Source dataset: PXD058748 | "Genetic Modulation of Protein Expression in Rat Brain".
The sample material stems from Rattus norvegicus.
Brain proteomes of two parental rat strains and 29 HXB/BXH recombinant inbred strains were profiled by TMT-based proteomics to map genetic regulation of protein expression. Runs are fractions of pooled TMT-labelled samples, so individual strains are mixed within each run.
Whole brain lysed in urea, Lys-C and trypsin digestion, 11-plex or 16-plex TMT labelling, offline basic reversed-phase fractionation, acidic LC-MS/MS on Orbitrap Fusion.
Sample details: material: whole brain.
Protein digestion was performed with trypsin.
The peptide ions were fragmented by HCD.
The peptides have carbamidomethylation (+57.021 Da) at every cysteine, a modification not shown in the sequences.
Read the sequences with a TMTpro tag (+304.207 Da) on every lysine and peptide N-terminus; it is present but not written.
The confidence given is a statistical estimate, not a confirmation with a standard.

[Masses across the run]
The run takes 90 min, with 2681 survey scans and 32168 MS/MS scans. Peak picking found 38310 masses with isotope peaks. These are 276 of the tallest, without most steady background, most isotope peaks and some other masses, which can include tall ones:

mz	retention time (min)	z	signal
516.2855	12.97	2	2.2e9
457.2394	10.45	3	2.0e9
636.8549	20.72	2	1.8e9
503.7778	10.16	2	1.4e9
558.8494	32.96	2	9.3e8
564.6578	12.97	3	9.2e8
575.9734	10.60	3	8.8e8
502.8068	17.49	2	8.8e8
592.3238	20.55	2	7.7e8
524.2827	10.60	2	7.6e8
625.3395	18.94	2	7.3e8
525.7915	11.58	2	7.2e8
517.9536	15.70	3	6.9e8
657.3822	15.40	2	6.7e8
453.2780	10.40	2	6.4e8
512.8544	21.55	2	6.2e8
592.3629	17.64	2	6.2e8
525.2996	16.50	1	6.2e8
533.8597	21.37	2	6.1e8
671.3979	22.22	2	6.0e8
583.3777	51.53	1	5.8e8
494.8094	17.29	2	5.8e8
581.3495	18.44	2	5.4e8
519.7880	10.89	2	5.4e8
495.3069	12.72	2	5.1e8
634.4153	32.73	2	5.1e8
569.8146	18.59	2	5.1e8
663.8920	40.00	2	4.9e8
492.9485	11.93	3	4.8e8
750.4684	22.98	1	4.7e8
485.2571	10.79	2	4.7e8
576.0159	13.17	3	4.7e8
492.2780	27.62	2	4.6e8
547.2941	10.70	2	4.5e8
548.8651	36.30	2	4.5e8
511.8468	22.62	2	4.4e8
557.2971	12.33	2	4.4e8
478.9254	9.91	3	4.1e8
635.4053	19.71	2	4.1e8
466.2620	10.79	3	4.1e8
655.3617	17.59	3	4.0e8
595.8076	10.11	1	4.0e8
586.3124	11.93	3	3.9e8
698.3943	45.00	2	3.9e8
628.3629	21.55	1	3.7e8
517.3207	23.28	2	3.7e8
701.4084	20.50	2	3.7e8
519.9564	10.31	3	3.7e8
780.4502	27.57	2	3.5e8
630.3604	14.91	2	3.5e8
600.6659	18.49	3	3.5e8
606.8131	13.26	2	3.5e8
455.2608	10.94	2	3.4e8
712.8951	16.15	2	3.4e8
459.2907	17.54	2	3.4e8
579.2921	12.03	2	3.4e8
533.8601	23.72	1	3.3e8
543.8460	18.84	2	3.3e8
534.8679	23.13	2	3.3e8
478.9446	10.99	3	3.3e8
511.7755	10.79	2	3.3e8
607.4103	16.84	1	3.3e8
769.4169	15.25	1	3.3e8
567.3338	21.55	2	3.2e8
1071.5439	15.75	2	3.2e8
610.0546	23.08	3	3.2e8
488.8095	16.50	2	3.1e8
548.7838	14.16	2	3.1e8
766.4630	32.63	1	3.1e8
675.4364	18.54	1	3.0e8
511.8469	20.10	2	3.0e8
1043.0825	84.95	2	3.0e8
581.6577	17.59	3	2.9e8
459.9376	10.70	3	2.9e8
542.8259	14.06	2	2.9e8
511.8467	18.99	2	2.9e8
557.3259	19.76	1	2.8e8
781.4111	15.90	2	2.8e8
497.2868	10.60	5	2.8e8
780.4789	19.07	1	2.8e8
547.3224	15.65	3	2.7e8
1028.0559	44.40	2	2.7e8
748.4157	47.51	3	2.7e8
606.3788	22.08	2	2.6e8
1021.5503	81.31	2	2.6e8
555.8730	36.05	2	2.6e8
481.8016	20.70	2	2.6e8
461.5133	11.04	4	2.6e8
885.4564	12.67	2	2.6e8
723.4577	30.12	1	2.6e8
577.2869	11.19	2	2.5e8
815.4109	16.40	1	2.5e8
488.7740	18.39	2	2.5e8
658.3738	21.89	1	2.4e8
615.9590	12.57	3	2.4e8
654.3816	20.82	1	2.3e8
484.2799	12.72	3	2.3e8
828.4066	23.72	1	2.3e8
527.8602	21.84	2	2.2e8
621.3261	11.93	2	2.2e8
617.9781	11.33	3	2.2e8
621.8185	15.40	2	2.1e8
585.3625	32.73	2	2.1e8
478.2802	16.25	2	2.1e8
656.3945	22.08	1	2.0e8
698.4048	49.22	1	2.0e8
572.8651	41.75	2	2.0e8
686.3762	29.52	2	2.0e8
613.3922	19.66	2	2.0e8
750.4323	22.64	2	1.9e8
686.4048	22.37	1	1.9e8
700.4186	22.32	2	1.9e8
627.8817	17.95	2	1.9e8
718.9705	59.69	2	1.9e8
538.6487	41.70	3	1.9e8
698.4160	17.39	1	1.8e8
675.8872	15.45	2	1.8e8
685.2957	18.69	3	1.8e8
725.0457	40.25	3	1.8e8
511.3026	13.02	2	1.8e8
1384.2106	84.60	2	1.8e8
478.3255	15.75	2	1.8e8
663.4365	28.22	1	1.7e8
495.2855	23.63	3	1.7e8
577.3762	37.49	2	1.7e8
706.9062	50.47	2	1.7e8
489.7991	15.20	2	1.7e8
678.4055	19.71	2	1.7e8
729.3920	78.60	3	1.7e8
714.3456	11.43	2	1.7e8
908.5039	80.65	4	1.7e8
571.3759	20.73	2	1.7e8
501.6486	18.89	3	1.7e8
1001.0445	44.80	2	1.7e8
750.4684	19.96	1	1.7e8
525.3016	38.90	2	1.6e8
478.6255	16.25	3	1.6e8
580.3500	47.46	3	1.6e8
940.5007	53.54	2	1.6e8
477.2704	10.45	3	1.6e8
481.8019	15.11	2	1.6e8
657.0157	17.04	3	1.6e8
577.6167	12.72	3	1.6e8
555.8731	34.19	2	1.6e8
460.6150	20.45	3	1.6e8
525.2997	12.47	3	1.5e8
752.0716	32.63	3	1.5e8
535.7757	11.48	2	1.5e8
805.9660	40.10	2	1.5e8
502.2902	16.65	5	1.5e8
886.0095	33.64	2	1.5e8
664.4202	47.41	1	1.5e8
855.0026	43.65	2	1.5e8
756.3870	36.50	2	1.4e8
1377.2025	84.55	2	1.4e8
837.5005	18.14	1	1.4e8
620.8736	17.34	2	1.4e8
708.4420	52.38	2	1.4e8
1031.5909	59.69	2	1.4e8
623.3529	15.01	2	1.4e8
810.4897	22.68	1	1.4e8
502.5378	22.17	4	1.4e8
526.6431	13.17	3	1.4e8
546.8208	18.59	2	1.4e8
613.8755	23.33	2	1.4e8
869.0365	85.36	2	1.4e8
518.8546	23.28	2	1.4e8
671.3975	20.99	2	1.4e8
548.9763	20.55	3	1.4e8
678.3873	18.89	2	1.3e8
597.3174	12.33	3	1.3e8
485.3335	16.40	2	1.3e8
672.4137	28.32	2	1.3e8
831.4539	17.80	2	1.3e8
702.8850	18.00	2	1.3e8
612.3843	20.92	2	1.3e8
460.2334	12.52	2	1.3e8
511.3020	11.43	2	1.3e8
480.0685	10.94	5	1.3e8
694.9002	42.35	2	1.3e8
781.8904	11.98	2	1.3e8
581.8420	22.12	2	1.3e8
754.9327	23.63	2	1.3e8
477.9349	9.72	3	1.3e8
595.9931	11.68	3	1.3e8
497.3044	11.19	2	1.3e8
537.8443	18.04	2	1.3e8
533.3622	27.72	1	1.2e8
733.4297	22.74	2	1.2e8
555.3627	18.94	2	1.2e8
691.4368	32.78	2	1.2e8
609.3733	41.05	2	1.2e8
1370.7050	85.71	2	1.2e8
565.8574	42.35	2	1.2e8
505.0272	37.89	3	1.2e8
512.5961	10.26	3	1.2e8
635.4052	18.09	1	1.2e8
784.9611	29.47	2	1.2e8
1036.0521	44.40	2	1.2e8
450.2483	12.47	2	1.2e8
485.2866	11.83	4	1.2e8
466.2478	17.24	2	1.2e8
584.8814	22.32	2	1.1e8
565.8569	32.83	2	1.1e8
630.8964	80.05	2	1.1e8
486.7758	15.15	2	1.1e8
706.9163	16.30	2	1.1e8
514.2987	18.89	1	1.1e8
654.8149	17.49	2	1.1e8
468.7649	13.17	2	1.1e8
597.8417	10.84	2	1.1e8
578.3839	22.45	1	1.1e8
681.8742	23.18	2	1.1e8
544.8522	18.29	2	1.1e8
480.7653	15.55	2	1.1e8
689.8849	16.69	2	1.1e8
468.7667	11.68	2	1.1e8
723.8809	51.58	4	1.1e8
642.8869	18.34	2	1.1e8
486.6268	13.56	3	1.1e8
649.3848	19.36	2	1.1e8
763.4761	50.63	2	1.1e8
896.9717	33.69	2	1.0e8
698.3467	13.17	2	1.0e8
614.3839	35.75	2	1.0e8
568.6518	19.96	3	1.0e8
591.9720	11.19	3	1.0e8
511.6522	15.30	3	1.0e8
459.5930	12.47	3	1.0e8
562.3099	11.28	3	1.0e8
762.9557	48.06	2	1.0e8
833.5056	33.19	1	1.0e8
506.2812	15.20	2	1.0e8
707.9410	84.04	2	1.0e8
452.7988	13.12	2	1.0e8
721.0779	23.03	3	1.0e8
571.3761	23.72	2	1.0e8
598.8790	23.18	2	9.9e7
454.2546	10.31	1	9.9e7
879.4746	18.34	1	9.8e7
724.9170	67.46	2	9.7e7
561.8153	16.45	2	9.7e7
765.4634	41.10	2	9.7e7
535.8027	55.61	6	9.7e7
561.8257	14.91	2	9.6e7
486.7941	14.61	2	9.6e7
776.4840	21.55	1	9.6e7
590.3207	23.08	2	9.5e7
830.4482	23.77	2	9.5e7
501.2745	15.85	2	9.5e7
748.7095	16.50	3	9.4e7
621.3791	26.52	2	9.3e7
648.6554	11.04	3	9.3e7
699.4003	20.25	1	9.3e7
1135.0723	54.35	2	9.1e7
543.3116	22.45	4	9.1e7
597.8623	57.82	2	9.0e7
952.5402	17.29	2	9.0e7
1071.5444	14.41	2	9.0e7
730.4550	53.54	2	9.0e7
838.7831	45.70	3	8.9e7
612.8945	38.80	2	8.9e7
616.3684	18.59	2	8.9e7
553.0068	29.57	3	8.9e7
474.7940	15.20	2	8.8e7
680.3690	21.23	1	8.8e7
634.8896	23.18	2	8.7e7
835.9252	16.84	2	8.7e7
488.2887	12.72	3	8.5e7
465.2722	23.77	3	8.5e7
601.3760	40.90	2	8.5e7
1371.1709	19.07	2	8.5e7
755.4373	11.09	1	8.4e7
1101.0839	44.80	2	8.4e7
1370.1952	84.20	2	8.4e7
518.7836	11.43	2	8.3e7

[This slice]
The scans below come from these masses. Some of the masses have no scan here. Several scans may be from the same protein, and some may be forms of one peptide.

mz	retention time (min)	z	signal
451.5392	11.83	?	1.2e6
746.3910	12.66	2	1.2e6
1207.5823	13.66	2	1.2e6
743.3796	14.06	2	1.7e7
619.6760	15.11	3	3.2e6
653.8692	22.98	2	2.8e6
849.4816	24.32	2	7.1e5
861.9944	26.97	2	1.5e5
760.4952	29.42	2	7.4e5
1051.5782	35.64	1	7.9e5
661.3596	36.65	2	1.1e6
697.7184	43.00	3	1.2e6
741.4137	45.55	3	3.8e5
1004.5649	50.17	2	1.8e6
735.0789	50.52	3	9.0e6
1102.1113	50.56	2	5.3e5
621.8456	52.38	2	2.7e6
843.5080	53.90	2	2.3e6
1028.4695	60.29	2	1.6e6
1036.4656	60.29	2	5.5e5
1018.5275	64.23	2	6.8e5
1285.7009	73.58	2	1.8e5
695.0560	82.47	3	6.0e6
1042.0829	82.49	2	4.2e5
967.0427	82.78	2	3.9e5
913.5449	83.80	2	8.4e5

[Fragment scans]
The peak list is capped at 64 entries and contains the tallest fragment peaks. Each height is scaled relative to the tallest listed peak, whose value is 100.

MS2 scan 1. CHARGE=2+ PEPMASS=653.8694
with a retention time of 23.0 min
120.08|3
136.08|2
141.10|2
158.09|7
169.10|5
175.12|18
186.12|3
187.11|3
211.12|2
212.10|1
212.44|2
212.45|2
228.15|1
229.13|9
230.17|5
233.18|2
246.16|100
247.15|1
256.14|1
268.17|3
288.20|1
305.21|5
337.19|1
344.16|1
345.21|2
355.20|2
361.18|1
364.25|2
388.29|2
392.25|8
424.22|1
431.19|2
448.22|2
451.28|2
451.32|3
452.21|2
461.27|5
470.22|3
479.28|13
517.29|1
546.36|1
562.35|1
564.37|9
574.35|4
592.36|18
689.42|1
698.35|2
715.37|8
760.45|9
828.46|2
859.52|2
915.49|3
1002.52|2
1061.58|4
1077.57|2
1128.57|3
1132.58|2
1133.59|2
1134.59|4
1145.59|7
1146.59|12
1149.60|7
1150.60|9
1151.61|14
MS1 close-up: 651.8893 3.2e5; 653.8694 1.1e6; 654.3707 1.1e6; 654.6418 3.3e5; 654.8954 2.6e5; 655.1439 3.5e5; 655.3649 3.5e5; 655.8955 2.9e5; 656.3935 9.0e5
Fragment assignments:
175.12,y1 +R
246.16,y2 +A
361.18,y3 +D
448.22,y4 +S
715.37,y7 +PAV
828.46,y8 +L
915.49,y9 +S
392.25,b1 +S
479.28,b2 +S
592.36,b3 +L
689.42,b4 +P
760.45,b5 +A
859.52,b6 +V
1061.58,b8 +SD
158.09,y1-17
228.15,y2-18
229.13,y2-17
344.16,y3-17
431.19,y4-17
698.35,y7-17
461.27,b2-18
574.35,b3-18
364.25,a1
451.28,a2
564.37,a3
141.10,PA-28 internal
169.10,PA internal
187.11,VS internal
268.17,PAV internal
355.20,PAVS internal
470.22,PAVSD internal
305.21,tag ion
Ranking:
- SSLPAVSDAR, 99%

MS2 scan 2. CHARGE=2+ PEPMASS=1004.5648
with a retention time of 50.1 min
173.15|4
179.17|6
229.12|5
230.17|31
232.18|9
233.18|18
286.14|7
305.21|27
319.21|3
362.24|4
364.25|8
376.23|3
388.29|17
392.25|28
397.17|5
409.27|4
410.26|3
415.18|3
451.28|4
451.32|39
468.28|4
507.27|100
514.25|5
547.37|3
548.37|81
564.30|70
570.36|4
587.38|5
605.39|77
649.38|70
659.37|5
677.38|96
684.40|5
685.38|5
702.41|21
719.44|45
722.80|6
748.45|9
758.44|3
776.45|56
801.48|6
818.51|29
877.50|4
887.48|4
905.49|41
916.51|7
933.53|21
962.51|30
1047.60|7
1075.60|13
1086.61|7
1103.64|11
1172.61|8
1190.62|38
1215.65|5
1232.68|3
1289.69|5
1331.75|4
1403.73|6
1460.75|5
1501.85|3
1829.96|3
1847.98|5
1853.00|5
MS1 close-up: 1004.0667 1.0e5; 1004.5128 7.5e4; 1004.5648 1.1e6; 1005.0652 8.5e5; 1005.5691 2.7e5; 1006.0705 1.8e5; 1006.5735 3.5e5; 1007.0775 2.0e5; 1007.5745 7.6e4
Fragment assignments:
451.32,y1 +K
548.37,y2 +P
605.39,y3 +G
719.44,y4 +N
818.51,y5 +V
933.53,y6 +D
1103.64,y8 +GI
1232.68,y9 +E
1331.75,y10 +V
1501.85,y12 +GI
392.25,b1 +S
507.27,b2 +D
564.30,b3 +G
677.38,b4 +I
776.45,b5 +V
905.49,b6 +E
962.51,b7 +G
1075.60,b8 +I
1190.62,b9 +D
1289.69,b10 +V
1403.73,b11 +N
1460.75,b12 +G
587.38,y3-18
702.41,y4-17
801.48,y5-17
916.51,y6-17
1086.61,y8-17
1215.65,y9-17
659.37,b4-18
758.44,b5-18
887.48,b6-18
1172.61,b9-18
364.25,a1
649.38,a4
748.45,a5
877.50,a6
1047.60,a8
229.12,VE internal
286.14,DGI internal
415.18,EGID internal
305.21,tag ion
Ranking:
- SDGIVEGIDVNGPK, 99%

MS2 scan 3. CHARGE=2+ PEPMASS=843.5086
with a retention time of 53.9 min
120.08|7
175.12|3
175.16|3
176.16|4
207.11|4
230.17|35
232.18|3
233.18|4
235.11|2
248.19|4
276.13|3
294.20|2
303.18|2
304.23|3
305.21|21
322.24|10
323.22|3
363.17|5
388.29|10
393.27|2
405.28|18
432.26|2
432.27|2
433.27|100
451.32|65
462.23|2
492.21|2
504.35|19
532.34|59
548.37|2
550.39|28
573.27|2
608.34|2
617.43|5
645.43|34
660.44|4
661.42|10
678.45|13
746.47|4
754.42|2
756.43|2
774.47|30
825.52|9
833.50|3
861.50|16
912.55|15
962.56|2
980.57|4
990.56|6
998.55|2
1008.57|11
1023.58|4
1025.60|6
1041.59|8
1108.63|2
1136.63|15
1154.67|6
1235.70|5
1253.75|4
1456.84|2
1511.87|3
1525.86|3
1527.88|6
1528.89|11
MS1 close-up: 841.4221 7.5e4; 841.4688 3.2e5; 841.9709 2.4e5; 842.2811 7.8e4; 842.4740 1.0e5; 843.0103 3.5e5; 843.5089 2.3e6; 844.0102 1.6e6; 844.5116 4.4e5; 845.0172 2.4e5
Fragment assignments:
451.32,y1 +K
550.39,y2 +V
678.45,y3 +Q
825.52,y4 +F
912.55,y5 +S
1041.59,y6 +E
1154.67,y7 +L
1253.75,y8 +V
433.27,b1 +Q
532.34,b2 +V
645.43,b3 +L
774.47,b4 +E
861.50,b5 +S
1008.57,b6 +F
1136.63,b7 +Q
1235.70,b8 +V
660.44,y3-18
661.42,y3-17
1023.58,y6-18
990.56,b6-18
405.28,a1
504.35,a2
617.43,a3
746.47,a4
833.50,a5
980.57,a6
1108.63,a7
207.11,SF-28 internal
235.11,SF internal
276.13,FQ internal
363.17,SFQ internal
462.23,SFQV internal
492.21,ESFQ internal
120.08,immonium F
305.21,tag ion
Ranking:
- QVLESFQVK, 99%

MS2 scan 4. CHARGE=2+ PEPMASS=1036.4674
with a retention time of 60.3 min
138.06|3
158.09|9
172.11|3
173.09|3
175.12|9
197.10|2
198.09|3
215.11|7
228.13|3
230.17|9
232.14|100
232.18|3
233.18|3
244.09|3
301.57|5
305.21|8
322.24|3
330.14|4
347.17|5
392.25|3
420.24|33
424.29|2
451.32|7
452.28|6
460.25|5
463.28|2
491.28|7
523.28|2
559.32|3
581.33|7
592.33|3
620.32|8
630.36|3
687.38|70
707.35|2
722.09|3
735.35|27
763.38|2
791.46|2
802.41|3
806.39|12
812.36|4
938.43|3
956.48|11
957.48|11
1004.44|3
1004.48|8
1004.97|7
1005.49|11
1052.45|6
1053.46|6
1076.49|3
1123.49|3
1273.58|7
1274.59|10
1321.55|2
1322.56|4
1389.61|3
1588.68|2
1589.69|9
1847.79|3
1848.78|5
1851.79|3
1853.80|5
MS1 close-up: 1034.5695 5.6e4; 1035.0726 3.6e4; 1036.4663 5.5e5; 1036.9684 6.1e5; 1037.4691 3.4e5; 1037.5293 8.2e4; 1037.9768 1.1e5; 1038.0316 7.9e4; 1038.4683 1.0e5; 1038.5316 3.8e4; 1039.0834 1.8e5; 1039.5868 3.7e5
Fragment assignments:
175.12,y1 +R
232.14,y2 +G
347.17,y3 +D
460.25,y4 +L
559.32,y5 +V
630.36,y6 +A
687.38,y7 +G
802.41,y8 +D
420.24,b1 +D
491.28,b2 +A
620.32,b3 +E
735.35,b4 +D
806.39,b5 +A
1052.45,b7 +MD
1123.49,b8 +A
158.09,y1-17
215.11,y2-17
330.14,y3-17
956.48,y10-64
1273.58,y13-64
1588.68,y16-64
1321.55,b10-64
392.25,a1
463.28,a2
592.33,a3
707.35,a4
228.13,GAV internal
244.09,DGA internal
305.21,tag ion
957.48,y10-64+i
1053.46,b7+i
1274.59,y13-64+i
Ranking:
- DAEDAMDAM[+15.9949]DGAVLDGR, 80%
- DAEDAM[+15.9949]DAMDGAVLDGR, 20%
These differ only in where the modification sits.

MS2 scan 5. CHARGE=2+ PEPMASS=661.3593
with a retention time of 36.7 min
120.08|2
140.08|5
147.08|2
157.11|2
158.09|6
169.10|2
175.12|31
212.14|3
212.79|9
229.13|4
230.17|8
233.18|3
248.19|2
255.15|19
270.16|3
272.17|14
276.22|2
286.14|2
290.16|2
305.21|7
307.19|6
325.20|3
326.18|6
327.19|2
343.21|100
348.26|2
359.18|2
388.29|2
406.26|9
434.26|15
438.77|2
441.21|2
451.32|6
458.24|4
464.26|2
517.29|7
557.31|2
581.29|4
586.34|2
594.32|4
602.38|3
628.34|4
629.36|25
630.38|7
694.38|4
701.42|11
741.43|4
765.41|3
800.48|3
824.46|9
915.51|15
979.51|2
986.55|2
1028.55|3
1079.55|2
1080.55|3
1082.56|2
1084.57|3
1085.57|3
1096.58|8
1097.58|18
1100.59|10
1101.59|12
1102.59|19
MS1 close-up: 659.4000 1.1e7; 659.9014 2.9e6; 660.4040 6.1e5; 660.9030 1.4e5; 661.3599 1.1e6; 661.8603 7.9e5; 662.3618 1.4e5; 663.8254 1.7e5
Fragment assignments:
175.12,y1 +R
272.17,y2 +P
343.21,y3 +A
458.24,y4 +D
557.31,y5 +V
628.34,y6 +A
741.43,y7 +L
434.26,b1 +E
581.29,b2 +M[+15.9949]
694.38,b3 +L
765.41,b4 +A
979.51,b6 +VD
157.11,y1-18
158.09,y1-17
255.15,y2-17
325.20,y3-18
326.18,y3-17
441.21,y4-17
824.46,y8-64
517.29,b2-64
630.38,b3-64
701.42,b4-64
800.48,b5-64
915.51,b6-64
986.55,b7-64
406.26,a1
629.36,precursor-64(2+)
169.10,AP internal
286.14,AVD internal
305.21,tag ion
Ranking:
- EM[+15.9949]LAVDAPR, 99%

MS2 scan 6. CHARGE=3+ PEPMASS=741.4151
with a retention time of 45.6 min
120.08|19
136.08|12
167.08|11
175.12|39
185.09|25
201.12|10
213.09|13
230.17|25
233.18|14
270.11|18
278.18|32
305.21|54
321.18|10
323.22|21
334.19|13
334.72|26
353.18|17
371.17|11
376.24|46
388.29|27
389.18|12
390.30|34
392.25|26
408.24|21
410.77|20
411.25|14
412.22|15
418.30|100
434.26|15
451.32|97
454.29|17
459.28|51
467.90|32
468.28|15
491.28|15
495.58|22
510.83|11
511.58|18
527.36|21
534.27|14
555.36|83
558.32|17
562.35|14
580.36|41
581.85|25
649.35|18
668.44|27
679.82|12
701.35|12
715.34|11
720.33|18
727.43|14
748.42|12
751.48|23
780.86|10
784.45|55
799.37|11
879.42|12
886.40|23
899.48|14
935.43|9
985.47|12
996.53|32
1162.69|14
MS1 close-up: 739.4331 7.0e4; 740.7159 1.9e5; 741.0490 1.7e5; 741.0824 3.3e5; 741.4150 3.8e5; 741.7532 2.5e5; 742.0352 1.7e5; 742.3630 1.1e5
Fragment assignments:
451.32,y1 +K
580.36,y2 +E
727.43,y3 +F
784.45,y4 +G
899.48,y5 +D
996.53,y6 +P
418.30,b1 +I
555.36,b2 +H
278.18,b2(2+)
668.44,b3 +I
334.72,b3(2+)
408.24,b4(2+) +M[+15.9949]
562.35,y2-18
751.48,b4-64
491.28,b6-18(2+)
1162.69,b8-64
390.30,a1
527.36,a2
167.08,PS-18 internal
185.09,PS internal
201.12,SL internal
213.09,PD internal
270.11,PDG internal
412.22,PSLN internal
120.08,immonium F
305.21,tag ion
Ranking:
- IHIM[+15.9949]PSLNPDGFEK, 90%

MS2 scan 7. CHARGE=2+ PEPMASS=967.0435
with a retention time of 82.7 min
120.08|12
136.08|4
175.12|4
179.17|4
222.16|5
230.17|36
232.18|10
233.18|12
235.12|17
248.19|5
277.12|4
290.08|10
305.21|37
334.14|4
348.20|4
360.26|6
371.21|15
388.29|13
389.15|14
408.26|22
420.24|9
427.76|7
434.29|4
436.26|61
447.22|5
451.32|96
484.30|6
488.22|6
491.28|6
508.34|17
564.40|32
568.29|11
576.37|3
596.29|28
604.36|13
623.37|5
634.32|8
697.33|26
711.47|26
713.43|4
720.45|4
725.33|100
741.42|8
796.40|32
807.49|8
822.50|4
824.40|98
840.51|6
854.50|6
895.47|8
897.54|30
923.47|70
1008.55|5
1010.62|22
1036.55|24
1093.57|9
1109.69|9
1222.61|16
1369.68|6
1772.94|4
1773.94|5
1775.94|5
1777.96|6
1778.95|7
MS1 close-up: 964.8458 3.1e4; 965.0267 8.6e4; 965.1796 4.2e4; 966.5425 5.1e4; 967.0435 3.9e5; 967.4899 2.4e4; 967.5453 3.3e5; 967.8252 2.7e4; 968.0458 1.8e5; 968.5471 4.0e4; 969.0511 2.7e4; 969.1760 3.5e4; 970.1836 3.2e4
Fragment assignments:
451.32,y1 +K
564.40,y2 +L
711.47,y3 +F
840.51,y4 +E
897.54,y5 +G
1010.62,y6 +L
1109.69,y7 +V
436.26,b1 +M
596.29,b2 +C
725.33,b3 +E
824.40,b4 +V
923.47,b5 +V
1036.55,b6 +L
1093.57,b7 +G
1222.61,b8 +E
1369.68,b9 +F
434.29,y1-17
822.50,y4-18
408.26,a1
568.29,a2
697.33,a3
796.40,a4
895.47,a5
1008.55,a6
277.12,EF internal
290.08,CE internal
334.14,GEF internal
389.15,CEV internal
447.22,LGEF internal
488.22,CEVV internal
120.08,immonium F
305.21,tag ion
Ranking:
- MCEVVLGEFLK, 99%

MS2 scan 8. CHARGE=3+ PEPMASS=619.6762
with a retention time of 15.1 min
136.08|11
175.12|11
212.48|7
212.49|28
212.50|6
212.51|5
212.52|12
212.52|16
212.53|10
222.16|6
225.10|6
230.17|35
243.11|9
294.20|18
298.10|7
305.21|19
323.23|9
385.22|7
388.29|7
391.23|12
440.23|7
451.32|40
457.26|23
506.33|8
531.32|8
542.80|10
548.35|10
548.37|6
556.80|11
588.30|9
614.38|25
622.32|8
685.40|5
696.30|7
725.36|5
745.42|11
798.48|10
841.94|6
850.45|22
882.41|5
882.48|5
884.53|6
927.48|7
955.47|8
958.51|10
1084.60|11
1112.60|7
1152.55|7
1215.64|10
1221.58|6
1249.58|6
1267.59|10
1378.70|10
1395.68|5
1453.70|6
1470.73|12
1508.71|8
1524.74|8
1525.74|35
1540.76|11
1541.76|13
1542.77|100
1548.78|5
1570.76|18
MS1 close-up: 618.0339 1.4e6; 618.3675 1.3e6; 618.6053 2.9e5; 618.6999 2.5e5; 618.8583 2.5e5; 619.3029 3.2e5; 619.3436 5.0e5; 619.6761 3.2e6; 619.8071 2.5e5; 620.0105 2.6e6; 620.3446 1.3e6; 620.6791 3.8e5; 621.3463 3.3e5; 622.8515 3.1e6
Fragment assignments:
451.32,y1 +K
614.38,y2 +Y
745.42,y3 +M
882.48,y4 +H
548.35,b2 +SR
1112.60,b7
556.80,b7(2+)
622.32,b8(2+) +M
531.32,b2-17
685.40,b4-17
798.48,b5-17
958.51,b6-17
1084.60,a7
696.30,PGLCHM internal
136.08,immonium Y
305.21,tag ion
Ranking:
- SRPGLCHMYK, 99%

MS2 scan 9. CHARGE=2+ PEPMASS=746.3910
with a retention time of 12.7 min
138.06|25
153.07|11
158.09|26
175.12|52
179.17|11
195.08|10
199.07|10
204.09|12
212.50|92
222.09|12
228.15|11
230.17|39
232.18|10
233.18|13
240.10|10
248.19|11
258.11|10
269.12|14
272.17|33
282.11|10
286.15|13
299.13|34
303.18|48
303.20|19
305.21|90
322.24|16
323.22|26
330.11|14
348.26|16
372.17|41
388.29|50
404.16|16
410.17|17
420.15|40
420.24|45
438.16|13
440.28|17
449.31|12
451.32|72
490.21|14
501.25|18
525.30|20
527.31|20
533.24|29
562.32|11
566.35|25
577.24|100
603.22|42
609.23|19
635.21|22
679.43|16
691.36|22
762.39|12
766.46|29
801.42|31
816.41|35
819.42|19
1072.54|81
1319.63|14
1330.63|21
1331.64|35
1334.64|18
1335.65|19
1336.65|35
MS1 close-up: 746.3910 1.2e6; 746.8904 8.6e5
Fragment assignments:
175.12,y1 +R
303.18,y2 +Q
801.42,y7
1072.54,y10 +AAE
420.24,b1 +D
562.32,b3 +AA
691.36,b4 +E
762.39,b5 +A
819.42,b6 +G
158.09,y1-17
286.15,y2-17
240.10,EAG-18 internal
258.11,EAG internal
305.21,tag ion
Ranking:
- DAAEAGLQEQR, 99%

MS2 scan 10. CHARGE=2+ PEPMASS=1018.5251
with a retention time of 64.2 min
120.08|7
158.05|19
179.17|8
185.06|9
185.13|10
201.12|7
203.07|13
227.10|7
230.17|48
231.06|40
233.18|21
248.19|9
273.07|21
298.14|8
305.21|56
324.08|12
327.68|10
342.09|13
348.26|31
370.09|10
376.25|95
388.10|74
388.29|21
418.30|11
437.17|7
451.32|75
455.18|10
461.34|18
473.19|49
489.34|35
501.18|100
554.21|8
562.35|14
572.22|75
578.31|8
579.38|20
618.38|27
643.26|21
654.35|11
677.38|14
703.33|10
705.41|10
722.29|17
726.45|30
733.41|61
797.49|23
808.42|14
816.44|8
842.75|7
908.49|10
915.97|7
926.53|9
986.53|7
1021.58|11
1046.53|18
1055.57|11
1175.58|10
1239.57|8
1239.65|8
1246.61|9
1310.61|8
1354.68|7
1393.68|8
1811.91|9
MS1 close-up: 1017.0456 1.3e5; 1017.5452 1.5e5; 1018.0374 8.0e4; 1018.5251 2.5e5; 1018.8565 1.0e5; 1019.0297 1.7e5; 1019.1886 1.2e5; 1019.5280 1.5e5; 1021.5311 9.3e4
Fragment assignments:
451.32,y1 +K
579.38,y2 +Q
726.45,y3 +F
797.49,y4 +A
926.53,y5 +E
1055.57,y6 +E
376.25,b1 +A
489.34,b2 +I
618.38,b3 +E
733.41,b4 +D
1239.57,b8
1310.61,b9 +A
562.35,y2-17
1239.65,y8-64
1354.68,y9-64
816.44,b5-64
1046.53,b7-64
1175.58,b8-64
1246.61,b9-64
1393.68,b10-64
348.26,a1
461.34,a2
705.41,a4
986.53,precursor-64(2+)
120.08,immonium F
305.21,tag ion
Ranking:
- AIEDM[+15.9949]TEEAFQK, 99%

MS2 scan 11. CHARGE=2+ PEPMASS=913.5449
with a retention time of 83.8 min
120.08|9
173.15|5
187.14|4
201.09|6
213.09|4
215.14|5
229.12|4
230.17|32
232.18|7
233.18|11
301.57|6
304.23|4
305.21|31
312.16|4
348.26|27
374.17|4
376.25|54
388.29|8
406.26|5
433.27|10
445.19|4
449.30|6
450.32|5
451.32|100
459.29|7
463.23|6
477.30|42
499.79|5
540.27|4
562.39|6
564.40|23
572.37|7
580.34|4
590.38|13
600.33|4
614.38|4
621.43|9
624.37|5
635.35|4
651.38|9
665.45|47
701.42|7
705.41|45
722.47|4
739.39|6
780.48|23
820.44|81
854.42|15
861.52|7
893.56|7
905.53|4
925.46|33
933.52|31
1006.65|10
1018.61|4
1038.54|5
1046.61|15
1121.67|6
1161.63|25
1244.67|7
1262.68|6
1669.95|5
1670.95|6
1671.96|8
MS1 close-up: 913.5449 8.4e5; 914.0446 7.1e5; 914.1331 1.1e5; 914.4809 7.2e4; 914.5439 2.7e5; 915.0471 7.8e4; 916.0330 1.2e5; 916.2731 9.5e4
Fragment assignments:
451.32,y1 +K
564.40,y2 +L
665.45,y3 +T
780.48,y4 +D
893.56,y5 +L
1006.65,y6 +L
1121.67,y7 +D
376.25,b1 +A
477.30,b2 +T
590.38,b3 +L
705.41,b4 +D
820.44,b5 +D
933.52,b6 +L
1046.61,b7 +L
1161.63,b8 +D
1262.68,b9 +T
459.29,b2-18
572.37,b3-18
1244.67,b9-18
348.26,a1
449.30,a2
562.39,a3
905.53,a6
1018.61,a7
187.14,TL-28 internal
215.14,TL internal
229.12,LD internal
445.19,TLDD internal
305.21,tag ion
Ranking:
- ATLDDLLDTLK, 99%

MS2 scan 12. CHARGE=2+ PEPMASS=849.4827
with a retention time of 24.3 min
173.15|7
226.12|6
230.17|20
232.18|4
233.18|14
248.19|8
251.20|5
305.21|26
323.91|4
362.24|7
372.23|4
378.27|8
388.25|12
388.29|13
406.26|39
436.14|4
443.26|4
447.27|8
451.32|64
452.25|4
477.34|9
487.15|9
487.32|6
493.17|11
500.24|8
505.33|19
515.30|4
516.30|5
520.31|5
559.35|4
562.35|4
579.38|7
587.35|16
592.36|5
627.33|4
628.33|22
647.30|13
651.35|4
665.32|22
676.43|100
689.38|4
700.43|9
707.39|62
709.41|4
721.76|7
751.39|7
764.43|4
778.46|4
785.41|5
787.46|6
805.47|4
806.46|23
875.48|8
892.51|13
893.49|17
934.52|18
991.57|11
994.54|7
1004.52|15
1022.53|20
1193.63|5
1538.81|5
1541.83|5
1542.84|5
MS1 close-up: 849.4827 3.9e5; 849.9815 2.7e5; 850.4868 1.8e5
Fragment assignments:
451.32,y1 +K
579.38,y2 +Q
676.43,y3 +P
805.47,y4 +E
892.51,y5 +S
991.57,y6 +V
1193.63,y8 +SD
406.26,b1 +T
505.33,b2 +V
592.36,b3 +S
707.39,b4 +D
806.46,b5 +V
893.49,b6 +S
1022.53,b7 +E
562.35,y2-17
787.46,y4-18
487.32,b2-18
689.38,b4-18
875.48,b6-18
1004.52,b7-18
378.27,a1
477.34,a2
778.46,a5
994.54,a7
226.12,PQ internal
305.21,tag ion
Ranking:
- TVSDVSEPQK, 99%

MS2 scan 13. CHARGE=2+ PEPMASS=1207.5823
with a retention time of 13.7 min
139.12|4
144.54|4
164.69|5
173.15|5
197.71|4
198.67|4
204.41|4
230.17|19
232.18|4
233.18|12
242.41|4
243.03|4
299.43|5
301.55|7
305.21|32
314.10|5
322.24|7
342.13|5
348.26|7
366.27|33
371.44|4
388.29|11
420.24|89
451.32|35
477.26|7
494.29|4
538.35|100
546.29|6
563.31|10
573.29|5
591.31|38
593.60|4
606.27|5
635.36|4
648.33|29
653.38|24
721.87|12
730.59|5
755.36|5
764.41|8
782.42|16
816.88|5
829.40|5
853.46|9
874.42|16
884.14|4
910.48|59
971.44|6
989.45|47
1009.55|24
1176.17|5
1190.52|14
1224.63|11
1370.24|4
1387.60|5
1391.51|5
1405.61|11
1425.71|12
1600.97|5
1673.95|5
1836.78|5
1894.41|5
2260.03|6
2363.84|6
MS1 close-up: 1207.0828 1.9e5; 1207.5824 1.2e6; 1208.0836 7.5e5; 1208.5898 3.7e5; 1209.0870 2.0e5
Fragment assignments:
451.32,y1 +K
538.35,y2 +S
653.38,y3 +D
782.42,y4 +E
853.46,y5 +A
910.48,y6 +G
1009.55,y7 +V
1224.63,y9 +SQ
1425.71,y11 +SN
420.24,b1 +D
477.26,b2 +G
591.31,b3 +N
648.33,b4 +G
874.42,b6 +PE
989.45,b7 +D
1190.52,b9 +SN
1405.61,b11 +SQ
635.36,y3-18
764.41,y4-18
573.29,b3-18
971.44,b7-18
1387.60,b11-18
563.31,a3
342.13,PED internal
305.21,tag ion
Ranking:
- DGNGPEDSNSQVGAEDSK, 99%

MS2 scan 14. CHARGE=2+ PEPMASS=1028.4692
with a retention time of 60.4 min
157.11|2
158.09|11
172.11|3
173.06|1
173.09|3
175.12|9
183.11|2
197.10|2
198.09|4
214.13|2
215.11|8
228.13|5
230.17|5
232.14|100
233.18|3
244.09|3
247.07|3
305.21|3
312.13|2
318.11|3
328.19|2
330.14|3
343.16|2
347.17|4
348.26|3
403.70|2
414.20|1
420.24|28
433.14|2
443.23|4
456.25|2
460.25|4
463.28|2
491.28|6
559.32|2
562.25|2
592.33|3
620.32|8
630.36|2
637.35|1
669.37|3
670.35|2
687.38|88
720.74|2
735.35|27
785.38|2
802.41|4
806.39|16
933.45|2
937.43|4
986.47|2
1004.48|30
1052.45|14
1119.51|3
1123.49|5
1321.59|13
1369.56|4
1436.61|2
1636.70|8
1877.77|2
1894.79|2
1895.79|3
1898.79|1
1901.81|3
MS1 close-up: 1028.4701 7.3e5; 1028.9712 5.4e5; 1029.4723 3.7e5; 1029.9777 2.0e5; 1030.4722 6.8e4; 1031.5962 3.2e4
Fragment assignments:
175.12,y1 +R
232.14,y2 +G
347.17,y3 +D
460.25,y4 +L
559.32,y5 +V
630.36,y6 +A
687.38,y7 +G
802.41,y8 +D
933.45,y9 +M
1004.48,y10 +A
1119.51,y11 +D
1321.59,y13 +AM
1436.61,y14 +D
1636.70,y16 +AE
420.24,b1 +D
491.28,b2 +A
620.32,b3 +E
735.35,b4 +D
806.39,b5 +A
937.43,b6 +M
1052.45,b7 +D
1123.49,b8 +A
1369.56,b10 +MD
157.11,y1-18
158.09,y1-17
214.13,y2-18
215.11,y2-17
330.14,y3-17
443.23,y4-17
669.37,y7-18
670.35,y7-17
785.38,y8-17
986.47,y10-18
463.28,a2
592.33,a3
173.06,DG internal
228.13,GAV internal
244.09,DGA internal
247.07,MD internal
318.11,DAM internal
328.19,VLD internal
343.16,DGAV internal
433.14,DAMD internal
305.21,tag ion
Ranking:
- DAEDAMDAMDGAVLDGR, 99%

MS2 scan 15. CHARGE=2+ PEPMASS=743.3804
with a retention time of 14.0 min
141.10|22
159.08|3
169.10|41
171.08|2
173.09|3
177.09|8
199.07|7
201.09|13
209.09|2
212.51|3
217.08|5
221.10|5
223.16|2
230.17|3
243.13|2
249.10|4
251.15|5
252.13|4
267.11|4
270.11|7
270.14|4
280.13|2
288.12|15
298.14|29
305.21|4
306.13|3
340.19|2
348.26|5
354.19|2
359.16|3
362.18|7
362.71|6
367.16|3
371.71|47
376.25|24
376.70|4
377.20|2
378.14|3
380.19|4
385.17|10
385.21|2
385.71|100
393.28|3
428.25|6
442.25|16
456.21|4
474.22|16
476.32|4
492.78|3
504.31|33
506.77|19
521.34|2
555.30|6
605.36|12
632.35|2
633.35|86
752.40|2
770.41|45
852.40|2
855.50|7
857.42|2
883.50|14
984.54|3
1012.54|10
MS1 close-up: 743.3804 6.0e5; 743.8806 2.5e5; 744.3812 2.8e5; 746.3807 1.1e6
Fragment assignments:
177.09,y2 +SA
306.13,y3 +E
474.22,y5 +PA
376.25,b1 +A
504.31,b2 +Q
633.35,b3 +E
770.41,b4 +H
883.50,b5 +L
442.25,b5(2+)
1012.54,b6 +E
506.77,b6(2+)
555.30,b7(2+) +P
159.08,y2-18
288.12,y3-18
359.16,y4-18
456.21,y5-18
752.40,b4-18
348.26,a1
476.32,a2
605.36,a3
855.50,a5
984.54,a6
141.10,PA-28 internal
169.10,PA internal
173.09,AE-28 internal
199.07,ES-18 internal
201.09,AE internal
217.08,ES internal
223.16,HL-28 internal
243.13,LE internal
249.10,EH-18 internal
251.15,HL internal
267.11,EH internal
280.13,EPA-18 internal
298.14,EPA internal
340.19,LEP internal
362.18,EHL-18 internal
380.19,EHL internal
385.17,PAES internal
305.21,tag ion
Ranking:
- AQEHLEPAESA, 99%

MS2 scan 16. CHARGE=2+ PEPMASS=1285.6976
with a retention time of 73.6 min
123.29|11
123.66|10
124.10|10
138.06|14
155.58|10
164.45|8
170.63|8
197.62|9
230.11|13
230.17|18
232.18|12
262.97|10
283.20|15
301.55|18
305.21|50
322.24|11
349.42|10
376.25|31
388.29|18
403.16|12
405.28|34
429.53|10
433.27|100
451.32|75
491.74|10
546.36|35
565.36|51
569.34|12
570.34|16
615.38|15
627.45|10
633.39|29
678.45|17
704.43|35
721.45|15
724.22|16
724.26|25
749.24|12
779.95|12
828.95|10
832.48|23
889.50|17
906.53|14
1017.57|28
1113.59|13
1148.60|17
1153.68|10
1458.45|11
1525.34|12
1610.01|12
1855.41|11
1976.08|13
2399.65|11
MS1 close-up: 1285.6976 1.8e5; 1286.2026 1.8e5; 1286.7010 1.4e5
Fragment assignments:
451.32,y1 +K
565.36,y2 +N
678.45,y3 +I
433.27,b1 +Q
546.36,b2 +L
633.39,b3 +S
704.43,b4 +A
832.48,b5 +Q
889.50,b6 +G
1017.57,b7 +Q
1148.60,b8 +M
615.38,b3-18
405.28,a1
230.11,TQ internal
403.16,LCE internal
305.21,tag ion
Ranking:
- QLSAQGQMTQLCELINK, 99%

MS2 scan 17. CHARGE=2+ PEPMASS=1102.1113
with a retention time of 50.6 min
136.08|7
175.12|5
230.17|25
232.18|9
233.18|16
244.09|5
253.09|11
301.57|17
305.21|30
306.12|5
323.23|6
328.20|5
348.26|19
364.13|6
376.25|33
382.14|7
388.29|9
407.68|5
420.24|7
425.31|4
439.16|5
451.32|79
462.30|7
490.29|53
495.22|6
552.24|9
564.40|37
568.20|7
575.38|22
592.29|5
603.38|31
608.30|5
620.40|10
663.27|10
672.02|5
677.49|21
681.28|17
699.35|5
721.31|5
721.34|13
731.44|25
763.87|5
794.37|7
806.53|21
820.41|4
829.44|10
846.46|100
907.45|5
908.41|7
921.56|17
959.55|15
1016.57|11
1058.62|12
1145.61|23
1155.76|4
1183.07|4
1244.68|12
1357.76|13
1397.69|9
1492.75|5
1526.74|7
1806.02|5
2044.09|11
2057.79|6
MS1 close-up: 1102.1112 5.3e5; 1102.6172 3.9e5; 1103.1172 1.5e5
Fragment assignments:
451.32,y1 +K
564.40,y2 +L
677.49,y3 +L
806.53,y4 +E
921.56,y5 +D
1058.62,y6 +H
1244.68,y8 +GE
1357.76,y9 +I
376.25,b1 +A
490.29,b2 +N
603.38,b3 +L
731.44,b4 +Q
846.46,b5 +D
959.55,b6 +I
1016.57,b7 +G
1145.61,b8 +E
1397.69,b10 +HD
699.35,b10(2+)
1526.74,b11 +E
763.87,b11(2+)
820.41,b12(2+) +L
829.44,b5-17
348.26,a1
462.30,a2
575.38,a3
244.09,QD internal
253.09,HD internal
364.13,EHD-18 internal
382.14,EHD internal
439.16,GEHD internal
495.22,HDEL internal
305.21,tag ion
Ranking:
- ANLQDIGEHDELLK, 99%

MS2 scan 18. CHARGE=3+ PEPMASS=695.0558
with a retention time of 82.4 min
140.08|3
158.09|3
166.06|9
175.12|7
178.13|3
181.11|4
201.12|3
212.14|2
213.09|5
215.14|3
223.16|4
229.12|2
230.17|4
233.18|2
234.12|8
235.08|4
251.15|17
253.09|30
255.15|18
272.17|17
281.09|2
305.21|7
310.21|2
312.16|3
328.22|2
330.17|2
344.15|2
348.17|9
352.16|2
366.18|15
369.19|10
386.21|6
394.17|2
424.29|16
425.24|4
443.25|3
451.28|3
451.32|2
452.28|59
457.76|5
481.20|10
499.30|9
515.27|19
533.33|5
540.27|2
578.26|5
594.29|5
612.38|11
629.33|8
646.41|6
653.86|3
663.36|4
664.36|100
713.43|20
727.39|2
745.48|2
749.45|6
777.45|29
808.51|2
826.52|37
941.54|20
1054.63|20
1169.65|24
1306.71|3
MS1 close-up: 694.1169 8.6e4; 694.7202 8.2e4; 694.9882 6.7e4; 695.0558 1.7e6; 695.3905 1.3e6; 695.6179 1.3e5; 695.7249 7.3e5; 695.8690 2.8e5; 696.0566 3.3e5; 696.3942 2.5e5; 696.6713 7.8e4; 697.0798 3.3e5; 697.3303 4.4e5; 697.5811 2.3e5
Fragment assignments:
175.12,y1 +R
272.17,y2 +P
386.21,y3 +N
499.30,y4 +L
612.38,y5 +L
713.43,y6 +T
826.52,y7 +L
941.54,y8 +D
1054.63,y9 +L
1169.65,y10 +D
1306.71,y11 +H
653.86,y11(2+)
452.28,b1 +F
664.36,b3 +PD
777.45,b4 +I
457.76,b5(2+) +H
515.27,b6(2+) +D
629.33,b8(2+) +LD
158.09,y1-17
255.15,y2-17
369.19,y3-17
808.51,y7-18
727.39,b10-18(2+)
424.29,a1
749.45,a4
201.12,DI-28 internal
213.09,PD internal
215.14,LT internal
223.16,IH-28 internal
229.12,DI internal
251.15,IH internal
253.09,HD internal
310.21,LTL-18 internal
312.16,DLT-18 internal
328.22,LTL internal
330.17,DLT internal
344.15,DLD internal
366.18,DIH internal
443.25,LDLT internal
481.20,DIHD internal
578.26,PDIHD internal
305.21,tag ion
Ranking:
- FPDIHDLDLTLLNPR, 99%

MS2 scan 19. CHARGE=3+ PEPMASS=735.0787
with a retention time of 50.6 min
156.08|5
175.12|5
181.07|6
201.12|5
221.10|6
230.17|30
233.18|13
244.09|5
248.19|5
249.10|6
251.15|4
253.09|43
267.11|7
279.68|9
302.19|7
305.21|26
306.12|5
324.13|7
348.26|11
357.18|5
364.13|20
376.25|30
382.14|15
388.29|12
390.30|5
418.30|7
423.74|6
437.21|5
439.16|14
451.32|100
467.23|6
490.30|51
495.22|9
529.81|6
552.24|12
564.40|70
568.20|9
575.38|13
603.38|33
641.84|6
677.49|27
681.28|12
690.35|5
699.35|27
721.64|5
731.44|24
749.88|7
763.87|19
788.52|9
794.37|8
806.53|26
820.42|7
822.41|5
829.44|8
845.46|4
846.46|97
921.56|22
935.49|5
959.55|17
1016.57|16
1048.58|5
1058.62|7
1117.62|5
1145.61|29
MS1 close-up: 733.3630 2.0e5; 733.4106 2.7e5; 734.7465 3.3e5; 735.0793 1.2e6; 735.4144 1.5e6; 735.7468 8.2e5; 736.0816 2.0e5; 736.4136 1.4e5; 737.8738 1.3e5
Same neutral mass as scan 17, at another charge and at about the same time. Shared peaks include scan 17's b11(2+), b12(2+), y1, y2, y3, y4, y5 and y6.
Fragment assignments:
451.32,y1 +K
564.40,y2 +L
677.49,y3 +L
806.53,y4 +E
921.56,y5 +D
1058.62,y6 +H
529.81,y6(2+)
376.25,b1 +A
490.30,b2 +N
603.38,b3 +L
731.44,b4 +Q
846.46,b5 +D
959.55,b6 +I
1016.57,b7 +G
1145.61,b8 +E
641.84,b9(2+) +H
699.35,b10(2+) +D
763.87,b11(2+) +E
820.42,b12(2+) +L
788.52,y4-18
829.44,b5-17
690.35,b10-18(2+)
348.26,a1
575.38,a3
1117.62,a8
244.09,QD internal
249.10,EH-18 internal
253.09,HD internal
267.11,EH internal
306.12,GEH-18 internal
324.13,GEH internal
357.18,LQD internal
364.13,EHD-18 internal
382.14,EHD internal
437.21,IGEH internal
439.16,GEHD internal
495.22,HDEL internal
305.21,tag ion
Ranking:
- ANLQDIGEHDELLK, 99%

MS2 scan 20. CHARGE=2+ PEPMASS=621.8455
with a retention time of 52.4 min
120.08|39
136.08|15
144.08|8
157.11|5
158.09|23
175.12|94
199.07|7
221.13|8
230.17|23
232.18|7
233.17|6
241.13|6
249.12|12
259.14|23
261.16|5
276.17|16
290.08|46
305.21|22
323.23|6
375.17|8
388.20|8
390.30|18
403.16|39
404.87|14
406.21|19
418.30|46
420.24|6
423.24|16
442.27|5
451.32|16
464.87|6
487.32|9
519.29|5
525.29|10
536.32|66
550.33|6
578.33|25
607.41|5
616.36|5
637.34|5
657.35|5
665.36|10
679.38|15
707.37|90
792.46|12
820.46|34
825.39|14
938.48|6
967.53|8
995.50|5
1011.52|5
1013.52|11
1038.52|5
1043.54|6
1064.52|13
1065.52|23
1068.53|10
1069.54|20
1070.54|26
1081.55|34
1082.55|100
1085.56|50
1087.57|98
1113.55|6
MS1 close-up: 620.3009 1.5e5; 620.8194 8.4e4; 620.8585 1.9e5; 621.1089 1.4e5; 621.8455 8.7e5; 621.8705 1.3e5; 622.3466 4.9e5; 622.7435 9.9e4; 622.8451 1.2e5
Fragment assignments:
175.12,y1 +R
276.17,y2 +T
423.24,y3 +F
536.32,y4 +I
665.36,y5 +E
825.39,y6 +C
418.30,b1 +L
578.33,b2 +C
707.37,b3 +E
820.46,b4 +I
967.53,b5 +F
157.11,y1-18
158.09,y1-17
259.14,y2-17
406.21,y3-17
519.29,y4-17
390.30,a1
550.33,a2
679.38,a3
792.46,a4
221.13,FT-28 internal
233.17,IF-28 internal
249.12,FT internal
261.16,IF internal
290.08,CE internal
403.16,CEI internal
120.08,immonium F
305.21,tag ion
Ranking:
- LCEIFTR, 99%

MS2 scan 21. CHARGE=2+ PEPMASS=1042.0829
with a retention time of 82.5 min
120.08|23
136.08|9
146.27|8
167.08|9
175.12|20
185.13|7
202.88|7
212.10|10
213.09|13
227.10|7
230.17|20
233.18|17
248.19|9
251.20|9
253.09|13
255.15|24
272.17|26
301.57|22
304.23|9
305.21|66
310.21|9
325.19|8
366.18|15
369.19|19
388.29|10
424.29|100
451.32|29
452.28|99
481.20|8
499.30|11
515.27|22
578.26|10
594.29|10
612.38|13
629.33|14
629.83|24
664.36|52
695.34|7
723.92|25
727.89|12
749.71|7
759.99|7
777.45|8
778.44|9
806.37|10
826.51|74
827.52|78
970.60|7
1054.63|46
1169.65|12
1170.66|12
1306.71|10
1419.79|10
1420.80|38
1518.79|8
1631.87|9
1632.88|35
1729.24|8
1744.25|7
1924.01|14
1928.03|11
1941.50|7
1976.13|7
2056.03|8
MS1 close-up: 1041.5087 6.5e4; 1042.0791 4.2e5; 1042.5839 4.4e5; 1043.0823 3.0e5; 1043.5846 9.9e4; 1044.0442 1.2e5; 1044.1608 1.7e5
Same neutral mass as scan 18, at another charge and at about the same time. Shared peaks include scan 18's y1, y2, y4, y5, y7, y9, y10 and y11.
Fragment assignments:
175.12,y1 +R
272.17,y2 +P
499.30,y4 +LN
612.38,y5 +L
826.51,y7 +LT
1054.63,y9 +LD
1169.65,y10 +D
1306.71,y11 +H
1419.79,y12 +I
1631.87,y14 +PD
452.28,b1 +F
664.36,b3 +PD
777.45,b4 +I
629.33,b8(2+)
255.15,y2-17
369.19,y3-17
424.29,a1
212.10,NP internal
213.09,PD internal
253.09,HD internal
325.19,LNP internal
366.18,DIH internal
481.20,DIHD internal
578.26,PDIHD internal
120.08,immonium F
305.21,tag ion
827.52,y7+i
1170.66,y10+i
Ranking:
- FPDIHDLDLTLLNPR, 99%

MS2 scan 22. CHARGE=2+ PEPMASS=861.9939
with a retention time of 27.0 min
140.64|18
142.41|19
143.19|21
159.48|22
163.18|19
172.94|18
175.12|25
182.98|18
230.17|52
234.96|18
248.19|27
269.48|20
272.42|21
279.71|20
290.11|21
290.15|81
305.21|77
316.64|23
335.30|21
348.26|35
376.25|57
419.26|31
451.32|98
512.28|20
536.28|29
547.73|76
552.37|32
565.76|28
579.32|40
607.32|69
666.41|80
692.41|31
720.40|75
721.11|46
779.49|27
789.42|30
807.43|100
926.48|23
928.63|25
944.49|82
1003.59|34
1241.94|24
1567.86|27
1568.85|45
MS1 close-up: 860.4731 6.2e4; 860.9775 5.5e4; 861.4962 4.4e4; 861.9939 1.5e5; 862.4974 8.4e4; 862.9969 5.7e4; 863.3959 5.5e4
Fragment assignments:
451.32,y1 +K
552.37,y2 +T
666.41,y3 +N
779.49,y4 +I
1003.59,y6 +SH
376.25,b1 +A
536.28,b2 +C
607.32,b3 +A
720.40,b4 +L
807.43,b5 +S
944.49,b6 +H
789.42,b5-18
926.48,b6-18
348.26,a1
579.32,a3
692.41,a4
305.21,tag ion
Ranking:
- ACALSHINTK, 99%

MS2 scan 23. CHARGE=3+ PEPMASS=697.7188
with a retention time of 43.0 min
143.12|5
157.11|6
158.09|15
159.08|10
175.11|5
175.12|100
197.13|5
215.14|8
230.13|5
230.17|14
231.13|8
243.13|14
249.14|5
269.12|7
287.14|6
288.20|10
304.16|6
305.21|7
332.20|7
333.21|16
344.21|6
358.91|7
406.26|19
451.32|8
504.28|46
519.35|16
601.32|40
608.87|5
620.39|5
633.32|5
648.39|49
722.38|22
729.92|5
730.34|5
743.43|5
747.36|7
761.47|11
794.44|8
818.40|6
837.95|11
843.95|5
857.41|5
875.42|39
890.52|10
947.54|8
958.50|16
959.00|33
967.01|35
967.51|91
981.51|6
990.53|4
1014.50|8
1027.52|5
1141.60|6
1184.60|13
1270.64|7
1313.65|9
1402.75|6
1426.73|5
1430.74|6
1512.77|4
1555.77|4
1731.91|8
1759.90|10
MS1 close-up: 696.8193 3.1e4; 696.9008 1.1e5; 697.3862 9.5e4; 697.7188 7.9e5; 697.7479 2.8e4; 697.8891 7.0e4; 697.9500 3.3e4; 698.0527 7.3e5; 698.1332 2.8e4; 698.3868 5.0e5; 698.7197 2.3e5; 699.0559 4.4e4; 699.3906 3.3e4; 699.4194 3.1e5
Fragment assignments:
175.12,y1 +R
304.16,y2 +E
504.28,y4 +SL
633.32,y5 +E
747.36,y6 +N
818.40,y7 +A
875.42,y8 +G
601.32,y11(2+) +GLR
722.38,y13(2+) +IE
406.26,b1 +T
519.35,b2 +I
648.39,b3 +E
761.47,b4 +I
890.52,b5 +E
947.54,b6 +G
608.87,b8(2+) +LR
729.92,b11(2+) +GAN
794.44,b12(2+) +E
837.95,b13(2+) +S
157.11,y1-18
158.09,y1-17
287.14,y2-17
730.34,y6-17
857.41,y8-18
1014.50,y9-17
1184.60,y11-17
1313.65,y12-17
1426.73,y13-17
1555.77,y14-17
620.39,a3
215.14,IE-28 internal
243.13,IE internal
305.21,tag ion
Ranking:
- TIEIEGLRGANESLER, 99%

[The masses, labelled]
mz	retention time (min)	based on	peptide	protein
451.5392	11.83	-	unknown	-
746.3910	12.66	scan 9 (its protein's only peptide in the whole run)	DAAEAGLQEQR	Dhx58 (rests on one peptide)
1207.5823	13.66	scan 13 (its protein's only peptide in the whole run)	DGNGPEDSNSQVGAEDSK	Ogfr (rests on one peptide)
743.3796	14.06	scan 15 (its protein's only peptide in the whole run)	AQEHLEPAESA	Coq3 (rests on one peptide)
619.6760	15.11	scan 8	SRPGLCHMYK	Mbp
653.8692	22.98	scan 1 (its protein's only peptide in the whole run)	SSLPAVSDAR	Wasf2 (rests on one peptide)
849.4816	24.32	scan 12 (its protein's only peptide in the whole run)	TVSDVSEPQK	Gpatch8 (rests on one peptide)
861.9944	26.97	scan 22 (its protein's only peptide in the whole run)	ACALSHINTK	Cryzl1 (rests on one peptide)
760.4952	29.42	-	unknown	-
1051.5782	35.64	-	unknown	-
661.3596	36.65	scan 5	EM[+15.9949]LAVDAPR	Ide
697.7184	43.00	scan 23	TIEIEGLRGANESLER	Ina
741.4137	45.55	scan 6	IHIM[+15.9949]PSLNPDGFEK	Cpe
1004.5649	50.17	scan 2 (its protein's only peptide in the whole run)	SDGIVEGIDVNGPK	Ubxn7 (rests on one peptide)
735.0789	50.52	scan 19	ANLQDIGEHDELLK	Nos1
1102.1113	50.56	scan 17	ANLQDIGEHDELLK	Nos1
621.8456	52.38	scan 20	LCEIFTR	Clasp2
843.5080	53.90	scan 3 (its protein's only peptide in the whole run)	QVLESFQVK	Cd9 (rests on one peptide)
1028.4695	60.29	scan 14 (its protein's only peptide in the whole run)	DAEDAMDAMDGAVLDGR	Srsf2 (rests on one peptide)
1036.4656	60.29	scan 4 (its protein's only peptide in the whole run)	DAEDAMDAM[+15.9949]DGAVLDGR (site uncertain)	Srsf2 (rests on one peptide)
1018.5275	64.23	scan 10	AIEDM[+15.9949]TEEAFQK	Ide
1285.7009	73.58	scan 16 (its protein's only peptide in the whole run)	QLSAQGQMTQLCELINK	Cops3 (rests on one peptide)
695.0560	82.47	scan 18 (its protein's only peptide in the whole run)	FPDIHDLDLTLLNPR	Clcn6 (rests on one peptide)
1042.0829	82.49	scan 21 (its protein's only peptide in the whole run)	FPDIHDLDLTLLNPR	Clcn6 (rests on one peptide)
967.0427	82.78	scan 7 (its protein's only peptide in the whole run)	MCEVVLGEFLK	Vac14 (rests on one peptide)
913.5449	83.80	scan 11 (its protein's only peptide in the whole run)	ATLDDLLDTLK	Cep131 (rests on one peptide)

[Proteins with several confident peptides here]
- Scans 5 and 10: 2 peptides of Insulin-degrading enzyme (Ide, P35559). These scans cover residues 873-884 and 942-950 of its 1019 residues.